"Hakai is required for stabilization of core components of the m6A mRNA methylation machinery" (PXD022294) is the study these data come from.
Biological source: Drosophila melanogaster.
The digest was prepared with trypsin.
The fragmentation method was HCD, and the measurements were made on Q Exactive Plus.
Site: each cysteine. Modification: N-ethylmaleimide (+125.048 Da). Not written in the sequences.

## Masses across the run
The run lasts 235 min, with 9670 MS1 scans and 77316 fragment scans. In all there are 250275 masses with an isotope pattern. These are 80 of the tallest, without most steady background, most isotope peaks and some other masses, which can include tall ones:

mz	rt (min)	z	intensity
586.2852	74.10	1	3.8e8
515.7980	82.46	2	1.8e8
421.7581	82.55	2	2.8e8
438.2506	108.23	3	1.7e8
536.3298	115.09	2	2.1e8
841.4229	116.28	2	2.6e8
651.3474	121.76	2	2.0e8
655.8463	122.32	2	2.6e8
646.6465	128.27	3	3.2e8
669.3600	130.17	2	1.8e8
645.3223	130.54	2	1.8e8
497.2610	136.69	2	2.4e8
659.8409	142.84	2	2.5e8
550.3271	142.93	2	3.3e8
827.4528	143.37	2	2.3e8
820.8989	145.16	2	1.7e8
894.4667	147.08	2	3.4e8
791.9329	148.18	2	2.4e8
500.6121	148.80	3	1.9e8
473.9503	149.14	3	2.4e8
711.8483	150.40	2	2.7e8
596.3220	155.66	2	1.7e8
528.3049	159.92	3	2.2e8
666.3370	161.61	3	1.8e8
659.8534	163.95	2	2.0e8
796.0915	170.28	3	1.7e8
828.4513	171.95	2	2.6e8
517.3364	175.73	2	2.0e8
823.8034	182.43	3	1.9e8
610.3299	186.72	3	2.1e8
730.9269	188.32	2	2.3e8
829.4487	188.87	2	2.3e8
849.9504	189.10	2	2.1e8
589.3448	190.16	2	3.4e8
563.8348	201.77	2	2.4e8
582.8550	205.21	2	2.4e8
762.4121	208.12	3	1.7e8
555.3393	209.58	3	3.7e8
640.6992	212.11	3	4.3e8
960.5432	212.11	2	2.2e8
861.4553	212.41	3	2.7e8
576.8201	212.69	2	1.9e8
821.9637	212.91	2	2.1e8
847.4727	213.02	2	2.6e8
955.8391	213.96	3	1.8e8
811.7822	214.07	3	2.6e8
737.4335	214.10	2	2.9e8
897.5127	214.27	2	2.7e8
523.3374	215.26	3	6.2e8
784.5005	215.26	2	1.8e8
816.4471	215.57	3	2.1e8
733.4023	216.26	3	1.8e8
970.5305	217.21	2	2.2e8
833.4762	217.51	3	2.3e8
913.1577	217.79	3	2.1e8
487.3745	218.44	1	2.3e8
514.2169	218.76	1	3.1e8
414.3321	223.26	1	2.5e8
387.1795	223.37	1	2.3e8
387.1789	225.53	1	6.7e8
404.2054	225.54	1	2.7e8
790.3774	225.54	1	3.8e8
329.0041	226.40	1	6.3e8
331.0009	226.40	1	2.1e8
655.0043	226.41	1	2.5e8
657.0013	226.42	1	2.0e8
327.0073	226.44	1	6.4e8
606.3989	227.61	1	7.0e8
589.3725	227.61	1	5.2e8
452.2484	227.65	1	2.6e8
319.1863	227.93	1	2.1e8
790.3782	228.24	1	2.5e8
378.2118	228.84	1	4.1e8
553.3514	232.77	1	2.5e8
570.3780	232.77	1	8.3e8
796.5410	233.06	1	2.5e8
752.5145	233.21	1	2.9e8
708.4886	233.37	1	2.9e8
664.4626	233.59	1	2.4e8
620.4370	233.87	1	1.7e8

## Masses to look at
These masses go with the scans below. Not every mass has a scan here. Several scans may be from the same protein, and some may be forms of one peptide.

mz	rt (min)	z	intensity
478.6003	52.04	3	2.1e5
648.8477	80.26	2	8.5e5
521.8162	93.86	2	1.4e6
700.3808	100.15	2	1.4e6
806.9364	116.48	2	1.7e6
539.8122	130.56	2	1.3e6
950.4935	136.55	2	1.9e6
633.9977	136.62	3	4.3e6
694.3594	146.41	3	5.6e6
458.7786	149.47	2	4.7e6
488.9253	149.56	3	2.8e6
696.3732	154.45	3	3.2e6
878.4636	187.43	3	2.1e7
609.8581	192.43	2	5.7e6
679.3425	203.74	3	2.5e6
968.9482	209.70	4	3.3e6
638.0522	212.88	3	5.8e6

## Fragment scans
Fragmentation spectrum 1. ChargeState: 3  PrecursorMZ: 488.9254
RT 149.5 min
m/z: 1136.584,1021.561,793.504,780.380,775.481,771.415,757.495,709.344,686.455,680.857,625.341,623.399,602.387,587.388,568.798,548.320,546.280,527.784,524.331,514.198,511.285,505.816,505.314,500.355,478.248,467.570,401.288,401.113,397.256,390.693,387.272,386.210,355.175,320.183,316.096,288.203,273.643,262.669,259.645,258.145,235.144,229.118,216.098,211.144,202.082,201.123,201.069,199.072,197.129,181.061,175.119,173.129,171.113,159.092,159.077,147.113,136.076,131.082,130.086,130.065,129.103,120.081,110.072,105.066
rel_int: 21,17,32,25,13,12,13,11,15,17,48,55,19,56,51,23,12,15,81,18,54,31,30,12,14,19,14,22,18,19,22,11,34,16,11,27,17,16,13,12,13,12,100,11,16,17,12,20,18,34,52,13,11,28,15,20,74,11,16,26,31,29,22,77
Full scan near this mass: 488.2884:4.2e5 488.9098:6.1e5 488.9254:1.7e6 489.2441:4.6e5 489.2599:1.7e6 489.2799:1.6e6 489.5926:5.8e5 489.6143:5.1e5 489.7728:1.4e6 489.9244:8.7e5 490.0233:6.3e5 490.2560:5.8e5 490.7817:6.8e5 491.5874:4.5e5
Call: SQIDCGLVHVLR
Confidence: confident, 99%
Also possible: nothing close
From: HEAT repeat-containing protein 1 homolog (Heatr1, Q9VM75)
Fragment matches:
- 175.119: y(1)
- 288.203: y(2)
- 387.272: y(3)
- 524.331: y(4)
- 262.669: y(4)^2
- 623.399: y(5)
- 793.504: y(7)
- 397.256: y(7)^2
- 1021.561: y(8)
- 511.285: y(8)^2
- 1136.584: y(9)
- 568.798: y(9)^2
- 625.341: y(10)^2
- 216.098: b(2)
- 680.857: y(11)-NH3^2
- 199.072: b(2)-NH3
- 401.113: internal DCG
- 514.198: internal IDCG
- 110.072: imm(H)

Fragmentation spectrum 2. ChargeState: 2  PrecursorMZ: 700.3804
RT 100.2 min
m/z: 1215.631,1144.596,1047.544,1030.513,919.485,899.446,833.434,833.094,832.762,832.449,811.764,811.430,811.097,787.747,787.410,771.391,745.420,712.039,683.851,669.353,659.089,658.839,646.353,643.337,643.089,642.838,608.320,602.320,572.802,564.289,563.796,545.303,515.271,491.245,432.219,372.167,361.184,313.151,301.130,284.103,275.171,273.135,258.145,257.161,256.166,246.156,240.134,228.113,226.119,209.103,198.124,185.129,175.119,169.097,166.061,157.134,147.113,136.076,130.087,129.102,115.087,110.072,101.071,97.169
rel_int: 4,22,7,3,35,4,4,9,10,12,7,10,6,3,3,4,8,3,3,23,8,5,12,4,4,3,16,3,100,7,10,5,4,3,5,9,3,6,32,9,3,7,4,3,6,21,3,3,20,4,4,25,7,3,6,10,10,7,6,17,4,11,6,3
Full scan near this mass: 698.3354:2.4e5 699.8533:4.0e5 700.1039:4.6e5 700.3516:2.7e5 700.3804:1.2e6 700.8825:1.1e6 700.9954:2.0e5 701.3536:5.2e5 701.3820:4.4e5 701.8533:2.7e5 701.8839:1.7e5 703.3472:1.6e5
Call: LAAPQSSVTLADAR
Confidence: confident, 99%
Also possible: nothing close
From: HEAT repeat-containing protein 1 homolog (Heatr1, Q9VM75)
Fragment matches:
- 175.119: y(1)
- 246.156: y(2)
- 361.184: y(3)
- 432.219: y(4)
- 545.303: y(5)
- 646.353: y(6)
- 745.420: y(7)
- 832.449: y(8)
- 919.485: y(9)
- 1047.544: y(10)
- 1144.596: y(11)
- 572.802: y(11)^2
- 1215.631: y(12)
- 608.320: y(12)^2
- 185.129: b(2)
- 256.166: b(3)
- 1030.513: y(10)-NH3
- 515.271: y(10)-H2O^2
- 563.796: y(11)-H2O^2
- 564.289: y(11)-NH3^2
- 157.134: a(2)
- 169.097: internal AP
- 198.124: internal PQ-CO
- 226.119: internal PQ
- 240.134: internal AAP
- 313.151: internal PQS
- 101.071: imm(Q)

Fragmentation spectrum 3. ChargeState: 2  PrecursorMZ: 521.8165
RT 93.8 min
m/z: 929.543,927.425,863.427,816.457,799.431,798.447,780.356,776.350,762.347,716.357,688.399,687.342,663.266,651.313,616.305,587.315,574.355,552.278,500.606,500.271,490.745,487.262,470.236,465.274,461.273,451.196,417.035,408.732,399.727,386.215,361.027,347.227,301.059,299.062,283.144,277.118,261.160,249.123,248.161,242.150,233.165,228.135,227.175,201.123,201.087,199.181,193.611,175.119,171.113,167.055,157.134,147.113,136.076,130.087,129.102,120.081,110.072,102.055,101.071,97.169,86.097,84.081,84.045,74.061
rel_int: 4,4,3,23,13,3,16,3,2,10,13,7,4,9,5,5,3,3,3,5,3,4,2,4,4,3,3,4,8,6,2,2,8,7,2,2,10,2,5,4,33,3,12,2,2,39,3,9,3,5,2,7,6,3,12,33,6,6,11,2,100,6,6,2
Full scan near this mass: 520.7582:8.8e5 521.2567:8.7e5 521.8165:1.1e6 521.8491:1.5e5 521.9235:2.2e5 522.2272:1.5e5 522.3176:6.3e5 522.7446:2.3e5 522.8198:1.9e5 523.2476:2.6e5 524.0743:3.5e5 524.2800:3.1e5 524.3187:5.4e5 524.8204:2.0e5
Call: LLQNLNVTK
Confidence: confident, 99%
Also possible: nothing close
From: HEAT repeat-containing protein 1 homolog (Heatr1, Q9VM75)
Fragment matches:
- 147.113: y(1)
- 248.161: y(2)
- 347.227: y(3)
- 461.273: y(4)
- 574.355: y(5)
- 688.399: y(6)
- 816.457: y(7)
- 408.732: y(7)^2
- 929.543: y(8)
- 465.274: y(8)^2
- 227.175: b(2)
- 129.102: y(1)-H2O
- 130.087: y(1)-NH3
- 798.447: y(7)-H2O
- 799.431: y(7)-NH3
- 399.727: y(7)-H2O^2
- 199.181: a(2)
- 201.123: internal VT
- 228.135: internal NL
- 242.150: internal LQ
- 470.236: internal QNLN
- 74.061: imm(T)
- 84.045: imm(Q-NH3)
- 84.081: imm(K-NH3)
- 86.097: imm(L/I)
- 101.071: imm(Q)
Further peaks fit a co-eluting peptide: LFESIM(ox)ER [z=2] - y(1) 175.119, b(2) 261.160, y(3) 451.196, y(5) 651.313, y(6) 780.356, y(7) 927.425

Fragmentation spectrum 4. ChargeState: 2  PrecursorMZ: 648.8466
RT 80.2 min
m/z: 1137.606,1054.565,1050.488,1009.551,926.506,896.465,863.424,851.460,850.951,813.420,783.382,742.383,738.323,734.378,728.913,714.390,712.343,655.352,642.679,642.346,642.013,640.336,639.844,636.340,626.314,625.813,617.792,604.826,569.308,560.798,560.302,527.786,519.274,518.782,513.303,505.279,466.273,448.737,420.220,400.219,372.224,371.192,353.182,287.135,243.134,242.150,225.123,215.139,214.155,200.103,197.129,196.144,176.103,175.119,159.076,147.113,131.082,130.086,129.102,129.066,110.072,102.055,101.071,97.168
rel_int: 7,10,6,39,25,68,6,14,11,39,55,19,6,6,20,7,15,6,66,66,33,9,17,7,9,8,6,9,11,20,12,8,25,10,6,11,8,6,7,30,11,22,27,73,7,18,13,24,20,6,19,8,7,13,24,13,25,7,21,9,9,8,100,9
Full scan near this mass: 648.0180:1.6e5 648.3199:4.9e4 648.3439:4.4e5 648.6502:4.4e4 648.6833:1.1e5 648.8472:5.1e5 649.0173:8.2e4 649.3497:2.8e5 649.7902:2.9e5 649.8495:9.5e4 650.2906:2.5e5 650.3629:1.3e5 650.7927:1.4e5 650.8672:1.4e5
Call: EIQIASNLSGHK
Confidence: confident, 99%
Also possible: nothing close
From: non-specific serine/threonine protein kinase (Nak, Q8MSQ7)
Fragment matches:
- 147.113: y(1)
- 655.352: y(6)
- 742.383: y(7)
- 813.420: y(8)
- 926.506: y(9)
- 1054.565: y(10)
- 527.786: y(10)^2
- 243.134: b(2)
- 371.192: b(3)
- 642.346: b(6)
- 129.102: y(1)-H2O
- 130.086: y(1)-NH3
- 518.782: y(10)-H2O^2
- 519.274: y(10)-NH3^2
- 225.123: b(2)-H2O
- 353.182: b(3)-H2O
- 851.460: b(8)-H2O
- 102.055: a(1)
- 215.139: a(2)
- 639.844: precursor-H2O^2
- 640.336: precursor-NH3^2
- 400.219: internal QIAS
- 101.071: imm(Q)
- 110.072: imm(H)

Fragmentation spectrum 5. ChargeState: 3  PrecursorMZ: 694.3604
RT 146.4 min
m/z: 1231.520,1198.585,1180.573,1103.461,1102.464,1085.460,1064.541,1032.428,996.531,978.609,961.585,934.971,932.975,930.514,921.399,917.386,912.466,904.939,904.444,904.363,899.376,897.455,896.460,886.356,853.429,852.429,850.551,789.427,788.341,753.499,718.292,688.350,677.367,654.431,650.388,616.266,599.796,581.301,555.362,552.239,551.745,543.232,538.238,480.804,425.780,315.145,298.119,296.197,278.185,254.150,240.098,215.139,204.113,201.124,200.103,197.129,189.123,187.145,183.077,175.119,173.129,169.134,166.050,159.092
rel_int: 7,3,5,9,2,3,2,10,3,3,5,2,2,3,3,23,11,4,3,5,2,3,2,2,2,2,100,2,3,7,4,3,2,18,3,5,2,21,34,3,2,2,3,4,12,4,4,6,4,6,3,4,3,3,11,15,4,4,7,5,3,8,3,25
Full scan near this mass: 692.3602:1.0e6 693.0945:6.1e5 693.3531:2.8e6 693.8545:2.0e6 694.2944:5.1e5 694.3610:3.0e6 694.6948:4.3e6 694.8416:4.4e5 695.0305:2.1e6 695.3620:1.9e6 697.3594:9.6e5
Call: AQSEKDEEWQPVVPLAVR
Confidence: confident, 99%
Also possible: nothing close
From: HEAT repeat-containing protein 1 homolog (Heatr1, Q9VM75)
Fragment matches:
- 175.119: y(1)
- 555.362: y(5)
- 278.185: y(5)^2
- 654.431: y(6)
- 753.499: y(7)
- 850.551: y(8)
- 425.780: y(8)^2
- 978.609: y(9)
- 200.103: b(2)
- 788.341: b(7)
- 917.386: b(8)
- 1103.461: b(9)
- 552.239: b(9)^2
- 1231.520: b(10)
- 616.266: b(10)^2
- 904.444: b(16)^2
- 961.585: y(9)-NH3
- 932.975: y(16)-NH3^2
- 183.077: b(2)-NH3
- 899.376: b(8)-H2O
- 1085.460: b(9)-H2O
- 543.232: b(9)-H2O^2
- 169.134: internal PV-CO
- 197.129: internal PV
- 296.197: internal PVV
- 315.145: internal WQ
- 159.092: imm(W)
- 904.939: b(16)^2 iso1

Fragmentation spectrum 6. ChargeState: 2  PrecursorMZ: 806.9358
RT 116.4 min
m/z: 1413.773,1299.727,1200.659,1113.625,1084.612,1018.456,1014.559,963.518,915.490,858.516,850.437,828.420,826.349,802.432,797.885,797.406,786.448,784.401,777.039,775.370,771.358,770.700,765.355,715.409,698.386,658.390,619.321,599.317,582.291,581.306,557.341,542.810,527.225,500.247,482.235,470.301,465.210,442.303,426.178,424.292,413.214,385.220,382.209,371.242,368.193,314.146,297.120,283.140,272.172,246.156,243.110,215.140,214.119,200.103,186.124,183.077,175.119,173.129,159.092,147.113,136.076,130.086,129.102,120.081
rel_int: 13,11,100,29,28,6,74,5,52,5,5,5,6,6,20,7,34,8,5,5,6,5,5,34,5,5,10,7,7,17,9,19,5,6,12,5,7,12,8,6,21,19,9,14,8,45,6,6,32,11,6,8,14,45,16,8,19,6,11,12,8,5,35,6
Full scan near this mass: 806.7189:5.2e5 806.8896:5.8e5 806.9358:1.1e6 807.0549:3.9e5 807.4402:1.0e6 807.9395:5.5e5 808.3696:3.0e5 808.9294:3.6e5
Call: AQNVSVVEAGTSVVPR
Confidence: confident, 99%
Also possible: nothing close
From: non-specific serine/threonine protein kinase (Nak, Q8MSQ7)
Fragment matches:
- 175.119: y(1)
- 272.172: y(2)
- 371.242: y(3)
- 557.341: y(5)
- 658.390: y(6)
- 715.409: y(7)
- 786.448: y(8)
- 915.490: y(9)
- 1014.559: y(10)
- 1113.625: y(11)
- 1200.659: y(12)
- 1299.727: y(13)
- 1413.773: y(14)
- 200.103: b(2)
- 314.146: b(3)
- 413.214: b(4)
- 500.247: b(5)
- 599.317: b(6)
- 698.386: b(7)
- 183.077: b(2)-NH3
- 297.120: b(3)-NH3
- 482.235: b(5)-H2O
- 581.306: b(6)-H2O
- 582.291: b(6)-NH3
- 385.220: a(4)
- 186.124: internal NV-CO
- 214.119: internal NV
- 243.110: internal QN

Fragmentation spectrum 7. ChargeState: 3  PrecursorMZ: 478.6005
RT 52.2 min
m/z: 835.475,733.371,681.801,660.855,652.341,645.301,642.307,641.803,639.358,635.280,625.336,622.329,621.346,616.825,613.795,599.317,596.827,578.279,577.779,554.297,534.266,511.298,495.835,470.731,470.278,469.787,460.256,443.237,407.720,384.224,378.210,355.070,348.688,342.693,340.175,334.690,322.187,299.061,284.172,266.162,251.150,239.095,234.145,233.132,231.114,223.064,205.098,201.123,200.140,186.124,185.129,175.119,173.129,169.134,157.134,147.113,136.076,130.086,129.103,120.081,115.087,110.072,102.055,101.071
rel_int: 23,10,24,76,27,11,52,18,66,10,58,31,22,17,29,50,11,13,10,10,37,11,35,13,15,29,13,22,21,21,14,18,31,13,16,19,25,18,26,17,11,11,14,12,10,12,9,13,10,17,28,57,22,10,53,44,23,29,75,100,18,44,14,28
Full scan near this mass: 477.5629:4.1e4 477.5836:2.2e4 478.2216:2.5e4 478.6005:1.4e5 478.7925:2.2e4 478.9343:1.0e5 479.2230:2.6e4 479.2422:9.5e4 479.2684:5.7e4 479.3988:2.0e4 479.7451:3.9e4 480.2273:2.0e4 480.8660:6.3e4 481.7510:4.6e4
Call: LAGKDNPVQNLHK
Confidence: confident, 99%
Also possible: nothing close
From: non-specific serine/threonine protein kinase (Nak, Q8MSQ7)
Fragment matches:
- 147.113: y(1)
- 284.172: y(2)
- 511.298: y(4)
- 639.358: y(5)
- 835.475: y(7)
- 596.827: y(10)^2
- 625.336: y(11)^2
- 660.855: y(12)^2
- 185.129: b(2)
- 599.317: b(6)
- 348.688: b(7)^2
- 129.103: y(1)-H2O
- 130.086: y(1)-NH3
- 266.162: y(2)-H2O
- 622.329: y(5)-NH3
- 616.825: y(11)-NH3^2
- 652.341: y(12)-NH3^2
- 340.175: b(7)-NH3^2
- 157.134: a(2)
- 101.071: imm(Q)
- 110.072: imm(H)

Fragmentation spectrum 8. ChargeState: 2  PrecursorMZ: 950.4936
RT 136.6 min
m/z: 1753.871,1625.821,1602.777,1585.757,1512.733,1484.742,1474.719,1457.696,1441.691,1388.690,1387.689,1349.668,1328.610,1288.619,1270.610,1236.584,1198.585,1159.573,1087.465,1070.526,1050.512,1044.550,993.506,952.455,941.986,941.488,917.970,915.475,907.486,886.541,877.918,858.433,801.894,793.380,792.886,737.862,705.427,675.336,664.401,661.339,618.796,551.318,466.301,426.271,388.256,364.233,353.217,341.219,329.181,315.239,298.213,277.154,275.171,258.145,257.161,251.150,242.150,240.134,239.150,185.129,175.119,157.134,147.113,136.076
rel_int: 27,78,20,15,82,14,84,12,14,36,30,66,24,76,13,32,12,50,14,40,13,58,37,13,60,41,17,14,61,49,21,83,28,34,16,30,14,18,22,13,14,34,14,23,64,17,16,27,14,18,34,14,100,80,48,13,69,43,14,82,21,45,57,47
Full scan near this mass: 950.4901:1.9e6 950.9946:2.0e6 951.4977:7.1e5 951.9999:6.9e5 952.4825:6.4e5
Call: ALLQSVEDHGGELYIQK
Confidence: confident, 99%
Also possible: nothing close
From: HEAT repeat-containing protein 1 homolog (Heatr1, Q9VM75)
Fragment matches:
- 147.113: y(1)
- 275.171: y(2)
- 388.256: y(3)
- 551.318: y(4)
- 664.401: y(5)
- 907.486: y(8)
- 1044.550: y(9)
- 1159.573: y(10)
- 1288.619: y(11)
- 1387.689: y(12)
- 1474.719: y(13)
- 737.862: y(13)^2
- 1602.777: y(14)
- 801.894: y(14)^2
- 858.433: y(15)^2
- 185.129: b(2)
- 298.213: b(3)
- 426.271: b(4)
- 993.506: b(9)
- 1050.512: b(10)
- 1236.584: b(12)
- 618.796: b(12)^2
- 1349.668: b(13)
- 675.336: b(13)^2
- 1512.733: b(14)
- 1625.821: b(15)
- 1753.871: b(16)
- 257.161: y(2)-H2O
- 258.145: y(2)-NH3
- 1270.610: y(11)-H2O
- 1457.696: y(13)-NH3
- 1585.757: y(14)-NH3
- 792.886: y(14)-H2O^2
- 793.380: y(14)-NH3^2
- 157.134: a(2)
- 1484.742: a(14)
- 941.488: precursor-H2O^2
- 941.986: precursor-NH3^2
- 242.150: internal LQ
- 277.154: internal LY
- 329.181: internal LQS
- 136.076: imm(Y)
- 1388.690: y(12) iso1

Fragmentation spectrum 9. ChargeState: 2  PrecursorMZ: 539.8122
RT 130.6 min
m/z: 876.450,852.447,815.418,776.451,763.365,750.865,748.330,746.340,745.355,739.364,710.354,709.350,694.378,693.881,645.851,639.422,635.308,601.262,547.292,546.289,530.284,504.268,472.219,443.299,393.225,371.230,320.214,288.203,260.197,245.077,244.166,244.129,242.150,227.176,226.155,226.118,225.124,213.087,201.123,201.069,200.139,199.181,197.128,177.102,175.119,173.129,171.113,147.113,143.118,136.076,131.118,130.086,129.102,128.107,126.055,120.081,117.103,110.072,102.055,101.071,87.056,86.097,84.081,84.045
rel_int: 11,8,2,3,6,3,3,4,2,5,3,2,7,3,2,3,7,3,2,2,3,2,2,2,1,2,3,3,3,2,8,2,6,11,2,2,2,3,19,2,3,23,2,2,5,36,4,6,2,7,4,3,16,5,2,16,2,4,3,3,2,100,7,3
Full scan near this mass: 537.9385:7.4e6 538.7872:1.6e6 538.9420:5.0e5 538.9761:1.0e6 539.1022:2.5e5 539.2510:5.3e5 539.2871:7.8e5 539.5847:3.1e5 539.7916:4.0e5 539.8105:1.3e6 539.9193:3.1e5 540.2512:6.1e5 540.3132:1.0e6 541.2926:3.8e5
Call: ILLGSDFVSK
Confidence: probable, 90%
Also possible: nothing close
From: HEAT repeat-containing protein 1 homolog (Heatr1, Q9VM75)
Fragment matches:
- 147.113: y(1)
- 739.364: y(7)
- 852.447: y(8)
- 227.176: b(2)
- 129.102: y(1)-H2O
- 130.086: y(1)-NH3
- 199.181: a(2)
- 143.118: internal LG-CO
- 171.113: internal LG
- 371.230: internal LLGS
- 84.081: imm(K-NH3)
- 86.097: imm(L/I)
- 120.081: imm(F)

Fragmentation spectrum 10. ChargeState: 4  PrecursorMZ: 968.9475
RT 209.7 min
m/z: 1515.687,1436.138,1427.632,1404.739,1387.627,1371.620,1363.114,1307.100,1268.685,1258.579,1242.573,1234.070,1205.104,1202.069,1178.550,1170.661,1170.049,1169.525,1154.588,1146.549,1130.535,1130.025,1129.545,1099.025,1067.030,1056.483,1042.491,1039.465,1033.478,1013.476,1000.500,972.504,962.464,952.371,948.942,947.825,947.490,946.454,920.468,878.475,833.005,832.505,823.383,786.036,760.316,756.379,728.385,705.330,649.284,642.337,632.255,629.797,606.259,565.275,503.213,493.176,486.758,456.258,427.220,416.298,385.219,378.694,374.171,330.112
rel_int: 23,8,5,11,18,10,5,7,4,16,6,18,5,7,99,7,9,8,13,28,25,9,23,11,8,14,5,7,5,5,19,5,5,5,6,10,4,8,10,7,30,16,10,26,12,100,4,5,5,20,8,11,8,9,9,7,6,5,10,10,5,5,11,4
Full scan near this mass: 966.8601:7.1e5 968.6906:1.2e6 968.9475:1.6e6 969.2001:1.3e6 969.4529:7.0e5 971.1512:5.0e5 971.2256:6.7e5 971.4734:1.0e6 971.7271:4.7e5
Call: RVEAWNPFEEEQPFSQM(ox)TEDHIFEAEFDKIR picked at isotope +2
Confidence: confident, 98%
Also possible: nothing close
From: non-specific serine/threonine protein kinase (Nak, Q8MSQ7)
Fragment matches:
- 416.298: y(3)
- 878.475: y(7)
- 1154.588: y(9)
- 1404.739: y(11)
- 948.942: y(15)^2
- 1056.483: y(17)^2
- 1130.025: y(18)^2
- 1178.550: y(19)^2
- 786.036: y(19)^3
- 1242.573: y(20)^2
- 1307.100: y(21)^2
- 1371.620: y(22)^2
- 1436.138: y(23)^2
- 385.219: b(3)
- 456.258: b(4)
- 642.337: b(5)
- 756.379: b(6)
- 378.694: b(6)^2
- 427.220: b(7)^2
- 1000.500: b(8)
- 1129.545: b(9)
- 565.275: b(9)^2
- 1258.579: b(10)
- 629.797: b(10)^2
- 1387.627: b(11)
- 1515.687: b(12)
- 1146.549: y(19)-CH4SO^2
- 1234.070: y(20)-NH3^2
- 1363.114: y(22)-NH3^2
- 1427.632: y(23)-NH3^2
- 728.385: a(6)
- 972.504: a(8)
- 374.171: internal PFE
- 503.213: internal PFEE
- 632.255: internal PFEEE
- 760.316: internal PFEEEQ
- 1130.535: y(18)^2 iso1

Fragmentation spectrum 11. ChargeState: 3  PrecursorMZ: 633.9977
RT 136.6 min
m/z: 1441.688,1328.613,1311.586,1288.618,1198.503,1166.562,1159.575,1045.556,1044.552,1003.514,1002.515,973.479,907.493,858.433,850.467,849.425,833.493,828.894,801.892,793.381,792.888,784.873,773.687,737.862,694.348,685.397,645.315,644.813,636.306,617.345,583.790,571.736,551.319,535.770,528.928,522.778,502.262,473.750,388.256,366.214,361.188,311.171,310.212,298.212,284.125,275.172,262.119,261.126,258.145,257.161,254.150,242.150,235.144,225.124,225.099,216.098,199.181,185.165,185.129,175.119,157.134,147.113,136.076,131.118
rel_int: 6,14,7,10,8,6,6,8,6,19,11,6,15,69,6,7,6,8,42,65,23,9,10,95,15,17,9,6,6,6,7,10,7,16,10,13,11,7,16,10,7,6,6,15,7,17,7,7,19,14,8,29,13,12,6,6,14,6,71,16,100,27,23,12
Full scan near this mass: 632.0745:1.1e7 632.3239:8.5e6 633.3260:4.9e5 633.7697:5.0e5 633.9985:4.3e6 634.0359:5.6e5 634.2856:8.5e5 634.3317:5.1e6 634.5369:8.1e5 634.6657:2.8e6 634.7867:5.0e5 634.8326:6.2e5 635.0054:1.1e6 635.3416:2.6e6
The same neutral mass as scan 8, in a different charge state and at about the same time. Shared peaks include scan 8's y(4), y(8), y(9), y(10), y(11), y(13)^2, y(14)^2 and y(15)^2.
Call: ALLQSVEDHGGELYIQK
Confidence: confident, 99%
Also possible: nothing close
From: HEAT repeat-containing protein 1 homolog (Heatr1, Q9VM75)
Fragment matches:
- 147.113: y(1)
- 275.172: y(2)
- 388.256: y(3)
- 551.319: y(4)
- 850.467: y(7)
- 907.493: y(8)
- 1044.552: y(9)
- 522.778: y(9)^2
- 1159.575: y(10)
- 1288.618: y(11)
- 644.813: y(11)^2
- 694.348: y(12)^2
- 737.862: y(13)^2
- 801.892: y(14)^2
- 858.433: y(15)^2
- 185.129: b(2)
- 298.212: b(3)
- 257.161: y(2)-H2O
- 258.145: y(2)-NH3
- 792.888: y(14)-H2O^2
- 793.381: y(14)-NH3^2
- 849.425: y(15)-H2O^2
- 157.134: a(2)
- 216.098: internal QS
- 242.150: internal LQ
- 136.076: imm(Y)
- 645.315: y(11)^2 iso1
- 1045.556: y(9) iso1

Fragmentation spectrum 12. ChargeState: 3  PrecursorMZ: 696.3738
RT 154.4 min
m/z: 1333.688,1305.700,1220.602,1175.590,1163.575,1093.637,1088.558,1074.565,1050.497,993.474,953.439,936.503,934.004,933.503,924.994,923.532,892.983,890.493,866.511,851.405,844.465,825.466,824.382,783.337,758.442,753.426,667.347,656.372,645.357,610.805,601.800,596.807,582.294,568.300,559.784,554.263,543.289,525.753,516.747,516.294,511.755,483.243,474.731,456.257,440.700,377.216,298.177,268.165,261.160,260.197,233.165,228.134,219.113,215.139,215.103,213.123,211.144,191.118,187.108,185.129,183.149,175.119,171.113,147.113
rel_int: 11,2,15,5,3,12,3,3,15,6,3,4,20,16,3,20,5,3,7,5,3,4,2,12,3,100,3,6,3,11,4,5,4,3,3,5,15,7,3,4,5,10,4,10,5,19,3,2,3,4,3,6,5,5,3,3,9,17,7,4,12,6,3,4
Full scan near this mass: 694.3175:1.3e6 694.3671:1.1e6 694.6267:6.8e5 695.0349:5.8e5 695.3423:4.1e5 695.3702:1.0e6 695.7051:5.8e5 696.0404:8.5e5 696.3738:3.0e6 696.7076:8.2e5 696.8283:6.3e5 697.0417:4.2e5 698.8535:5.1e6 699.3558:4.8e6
Call: GSSSVHGGNPLGLGLPLSPSPR picked at isotope +1
Confidence: confident, 99%
Also possible: nothing close
From: non-specific serine/threonine protein kinase (Nak, Q8MSQ7)
Fragment matches:
- 175.119: y(1)
- 456.257: y(4)
- 543.289: y(5)
- 656.372: y(6)
- 753.426: y(7)
- 377.216: y(7)^2
- 866.511: y(8)
- 923.532: y(9)
- 1093.637: y(11)
- 783.337: b(9)
- 440.700: b(10)^2
- 993.474: b(11)
- 1050.497: b(12)
- 525.753: b(12)^2
- 1163.575: b(13)
- 582.294: b(13)^2
- 1220.602: b(14)
- 610.805: b(14)^2
- 1333.688: b(15)
- 667.347: b(15)^2
- 516.747: b(12)-H2O^2
- 601.800: b(14)-H2O^2
- 1305.700: a(15)
- 171.113: internal LG
- 183.149: internal PL-CO
- 187.108: internal SV
- 211.144: internal PL
- 228.134: internal GLG
- 268.165: internal PLG
- 298.177: internal PLS

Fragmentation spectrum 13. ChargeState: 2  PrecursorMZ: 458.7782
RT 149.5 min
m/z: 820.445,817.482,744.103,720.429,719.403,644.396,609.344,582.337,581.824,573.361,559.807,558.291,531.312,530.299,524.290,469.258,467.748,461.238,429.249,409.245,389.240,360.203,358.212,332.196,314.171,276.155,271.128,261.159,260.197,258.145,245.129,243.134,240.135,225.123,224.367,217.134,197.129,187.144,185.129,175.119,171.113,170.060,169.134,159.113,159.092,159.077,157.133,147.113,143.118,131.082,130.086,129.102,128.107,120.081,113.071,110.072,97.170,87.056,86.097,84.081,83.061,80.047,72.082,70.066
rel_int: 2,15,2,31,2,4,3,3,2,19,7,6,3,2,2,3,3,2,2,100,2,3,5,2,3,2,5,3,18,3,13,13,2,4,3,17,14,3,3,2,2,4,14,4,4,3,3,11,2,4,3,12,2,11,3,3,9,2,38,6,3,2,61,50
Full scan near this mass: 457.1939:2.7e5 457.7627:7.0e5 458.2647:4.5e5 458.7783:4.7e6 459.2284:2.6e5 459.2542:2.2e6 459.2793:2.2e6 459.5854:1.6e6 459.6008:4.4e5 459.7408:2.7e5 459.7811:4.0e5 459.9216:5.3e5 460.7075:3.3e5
Call: VPFLAELK
Confidence: confident, 99%
Also possible: nothing close
From: HEAT repeat-containing protein 1 homolog (Heatr1, Q9VM75)
Fragment matches:
- 147.113: y(1)
- 260.197: y(2)
- 389.240: y(3)
- 573.361: y(5)
- 720.429: y(6)
- 817.482: y(7)
- 409.245: y(7)^2
- 197.129: b(2)
- 129.102: y(1)-H2O
- 130.086: y(1)-NH3
- 169.134: a(2)
- 157.133: internal LA-CO
- 185.129: internal LA
- 217.134: internal PF-CO
- 225.123: internal EL-H2O
- 243.134: internal EL
- 245.129: internal PF
- 261.159: internal FL
- 314.171: internal LAE
- 332.196: internal FLA
- 358.212: internal PFL
- 429.249: internal PFLA
- 461.238: internal FLAE
- 558.291: internal PFLAE
- 70.066: imm(P)
- 72.082: imm(V)
- 84.081: imm(K-NH3)
- 86.097: imm(L/I)
- 120.081: imm(F)
Further peaks fit a co-eluting peptide: ASVALNTHLFFR [z=3] - b(2) 159.077, y(1) 175.119, b(3) 258.145, y(3) 469.258, y(4) 582.337, y(5) 719.403, y(6) 820.445

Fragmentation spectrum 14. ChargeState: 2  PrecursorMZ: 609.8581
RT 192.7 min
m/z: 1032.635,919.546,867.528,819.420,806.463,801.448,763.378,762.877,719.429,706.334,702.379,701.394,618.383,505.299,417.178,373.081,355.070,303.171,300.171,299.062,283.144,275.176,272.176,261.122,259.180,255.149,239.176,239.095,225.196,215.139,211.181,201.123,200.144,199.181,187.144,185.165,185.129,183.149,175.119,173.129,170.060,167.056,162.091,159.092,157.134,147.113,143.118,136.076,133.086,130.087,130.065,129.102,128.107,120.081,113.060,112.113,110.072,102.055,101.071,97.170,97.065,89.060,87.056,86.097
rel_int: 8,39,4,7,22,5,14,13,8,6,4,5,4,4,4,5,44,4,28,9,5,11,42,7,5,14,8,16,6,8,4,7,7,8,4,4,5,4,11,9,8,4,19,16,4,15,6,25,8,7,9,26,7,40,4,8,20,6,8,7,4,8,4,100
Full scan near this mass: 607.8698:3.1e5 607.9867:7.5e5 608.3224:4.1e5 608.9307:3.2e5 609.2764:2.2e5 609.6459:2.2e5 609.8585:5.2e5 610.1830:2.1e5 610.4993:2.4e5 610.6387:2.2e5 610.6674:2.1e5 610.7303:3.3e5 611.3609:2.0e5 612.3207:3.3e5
Call: WLISTLSSLAK
Confidence: confident, 99%
Also possible: nothing close
From: HEAT repeat-containing protein 1 homolog (Heatr1, Q9VM75)
Fragment matches:
- 147.113: y(1)
- 505.299: y(5)
- 618.383: y(6)
- 719.429: y(7)
- 806.463: y(8)
- 919.546: y(9)
- 1032.635: y(10)
- 300.171: b(2)
- 801.448: b(7)
- 129.102: y(1)-H2O
- 130.087: y(1)-NH3
- 201.123: y(2)-NH3
- 272.176: a(2)
- 86.097: imm(L/I)
- 159.092: imm(W)

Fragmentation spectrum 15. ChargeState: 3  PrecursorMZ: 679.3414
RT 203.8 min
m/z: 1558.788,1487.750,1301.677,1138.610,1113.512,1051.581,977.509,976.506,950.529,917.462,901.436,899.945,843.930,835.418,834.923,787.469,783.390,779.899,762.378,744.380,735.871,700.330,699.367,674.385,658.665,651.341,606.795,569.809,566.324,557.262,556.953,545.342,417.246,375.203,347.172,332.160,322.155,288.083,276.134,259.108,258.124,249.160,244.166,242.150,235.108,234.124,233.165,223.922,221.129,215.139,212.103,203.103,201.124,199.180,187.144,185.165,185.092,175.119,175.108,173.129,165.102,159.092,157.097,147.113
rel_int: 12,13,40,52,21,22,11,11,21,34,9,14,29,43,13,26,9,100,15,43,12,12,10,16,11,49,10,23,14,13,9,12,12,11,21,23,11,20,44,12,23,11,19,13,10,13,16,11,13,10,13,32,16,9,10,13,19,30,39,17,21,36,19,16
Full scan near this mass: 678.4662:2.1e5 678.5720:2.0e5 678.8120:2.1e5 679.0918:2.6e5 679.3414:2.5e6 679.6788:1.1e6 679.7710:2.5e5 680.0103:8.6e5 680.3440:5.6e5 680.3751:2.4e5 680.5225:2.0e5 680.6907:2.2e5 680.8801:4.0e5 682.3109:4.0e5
Call: TTFQAWYSTYLEKLER
Confidence: confident, 99%
Also possible: nothing close
From: HEAT repeat-containing protein 1 homolog (Heatr1, Q9VM75)
Fragment matches:
- 175.119: y(1)
- 417.246: y(3)
- 545.342: y(4)
- 674.385: y(5)
- 787.469: y(6)
- 950.529: y(7)
- 1051.581: y(8)
- 1138.610: y(9)
- 569.809: y(9)^2
- 1301.677: y(10)
- 651.341: y(10)^2
- 1487.750: y(11)
- 744.380: y(11)^2
- 1558.788: y(12)
- 779.899: y(12)^2
- 843.930: y(13)^2
- 917.462: y(14)^2
- 203.103: b(2)
- 735.871: y(11)-NH3^2
- 834.923: y(13)-H2O^2
- 835.418: y(13)-NH3^2
- 185.092: b(2)-H2O
- 332.160: b(3)-H2O
- 175.108: a(2)
- 258.124: internal AW
- 276.134: internal FQ
- 347.172: internal FQA
- 159.092: imm(W)

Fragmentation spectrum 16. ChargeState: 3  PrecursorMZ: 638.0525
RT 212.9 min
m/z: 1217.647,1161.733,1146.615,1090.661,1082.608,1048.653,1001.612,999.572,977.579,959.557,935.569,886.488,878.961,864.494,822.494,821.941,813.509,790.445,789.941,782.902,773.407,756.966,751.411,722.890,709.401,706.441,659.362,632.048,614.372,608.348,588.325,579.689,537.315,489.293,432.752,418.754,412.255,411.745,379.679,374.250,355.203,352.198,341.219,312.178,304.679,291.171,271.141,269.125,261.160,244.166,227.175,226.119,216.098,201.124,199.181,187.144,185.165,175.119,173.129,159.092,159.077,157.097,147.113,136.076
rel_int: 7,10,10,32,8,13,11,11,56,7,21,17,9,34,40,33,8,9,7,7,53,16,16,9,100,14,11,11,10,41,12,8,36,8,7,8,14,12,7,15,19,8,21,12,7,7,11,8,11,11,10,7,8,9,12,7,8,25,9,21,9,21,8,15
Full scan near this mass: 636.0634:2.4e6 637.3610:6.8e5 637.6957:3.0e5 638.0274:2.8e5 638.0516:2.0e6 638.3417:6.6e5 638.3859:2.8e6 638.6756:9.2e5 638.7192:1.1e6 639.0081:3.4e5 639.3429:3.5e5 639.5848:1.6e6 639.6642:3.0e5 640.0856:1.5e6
Call: ASQLTHLLLLLTAYAKR
Confidence: confident, 99%
Also possible: nothing close
From: HEAT repeat-containing protein 1 homolog (Heatr1, Q9VM75)
Fragment matches:
- 175.119: y(1)
- 374.250: y(3)
- 537.315: y(4)
- 608.348: y(5)
- 304.679: y(5)^2
- 709.401: y(6)
- 355.203: y(6)^2
- 411.745: y(7)^2
- 935.569: y(8)
- 1048.653: y(9)
- 1161.733: y(10)
- 706.441: y(12)^2
- 756.966: y(13)^2
- 813.509: y(14)^2
- 614.372: y(16)^3
- 159.077: b(2)
- 751.411: b(7)
- 864.494: b(8)
- 432.752: b(8)^2
- 977.579: b(9)
- 489.293: b(9)^2
- 1090.661: b(10)
- 269.125: b(3)-H2O
- 632.048: precursor-H2O^3
- 199.181: internal LL-CO
- 216.098: internal SQ
- 227.175: internal LL
- 352.198: internal LTH
- 136.076: imm(Y)

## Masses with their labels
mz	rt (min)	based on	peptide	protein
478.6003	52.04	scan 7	LAGKDNPVQNLHK	Nak
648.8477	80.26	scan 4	EIQIASNLSGHK	Nak
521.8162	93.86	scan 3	LLQNLNVTK	Heatr1
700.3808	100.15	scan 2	LAAPQSSVTLADAR	Heatr1
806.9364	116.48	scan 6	AQNVSVVEAGTSVVPR	Nak
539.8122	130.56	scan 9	ILLGSDFVSK	Heatr1
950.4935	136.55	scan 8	ALLQSVEDHGGELYIQK	Heatr1
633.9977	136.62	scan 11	ALLQSVEDHGGELYIQK	Heatr1
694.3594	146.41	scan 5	AQSEKDEEWQPVVPLAVR	Heatr1
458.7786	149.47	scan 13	VPFLAELK	Heatr1
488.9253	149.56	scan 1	SQIDCGLVHVLR	Heatr1
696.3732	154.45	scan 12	GSSSVHGGNPLGLGLPLSPSPR picked at isotope +1	Nak
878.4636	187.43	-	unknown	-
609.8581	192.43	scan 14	WLISTLSSLAK	Heatr1
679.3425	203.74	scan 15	TTFQAWYSTYLEKLER	Heatr1
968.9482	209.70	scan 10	RVEAWNPFEEEQPFSQM(ox)TEDHIFEAEFDKIR picked at isotope +2	Nak
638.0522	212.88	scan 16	ASQLTHLLLLLTAYAKR	Heatr1

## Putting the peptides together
- Scans 1, 2, 3, 5, 8, 9, 11, 13, 14, 15 and 16: 10 peptides of HEAT repeat-containing protein 1 homolog (Heatr1, Q9VM75). These scans cover residues 12-25, 327-337, 431-446, 510-518, 574-591, 631-648, 682-715 and 872-883 of its 2096 residues.
- Scans 4, 6, 7, 10 and 12: 5 peptides of non-specific serine/threonine protein kinase (Nak, Q8MSQ7). These scans cover residues 95-106, 317-329, 360-375, 380-401 and 582-612 of its 698 residues.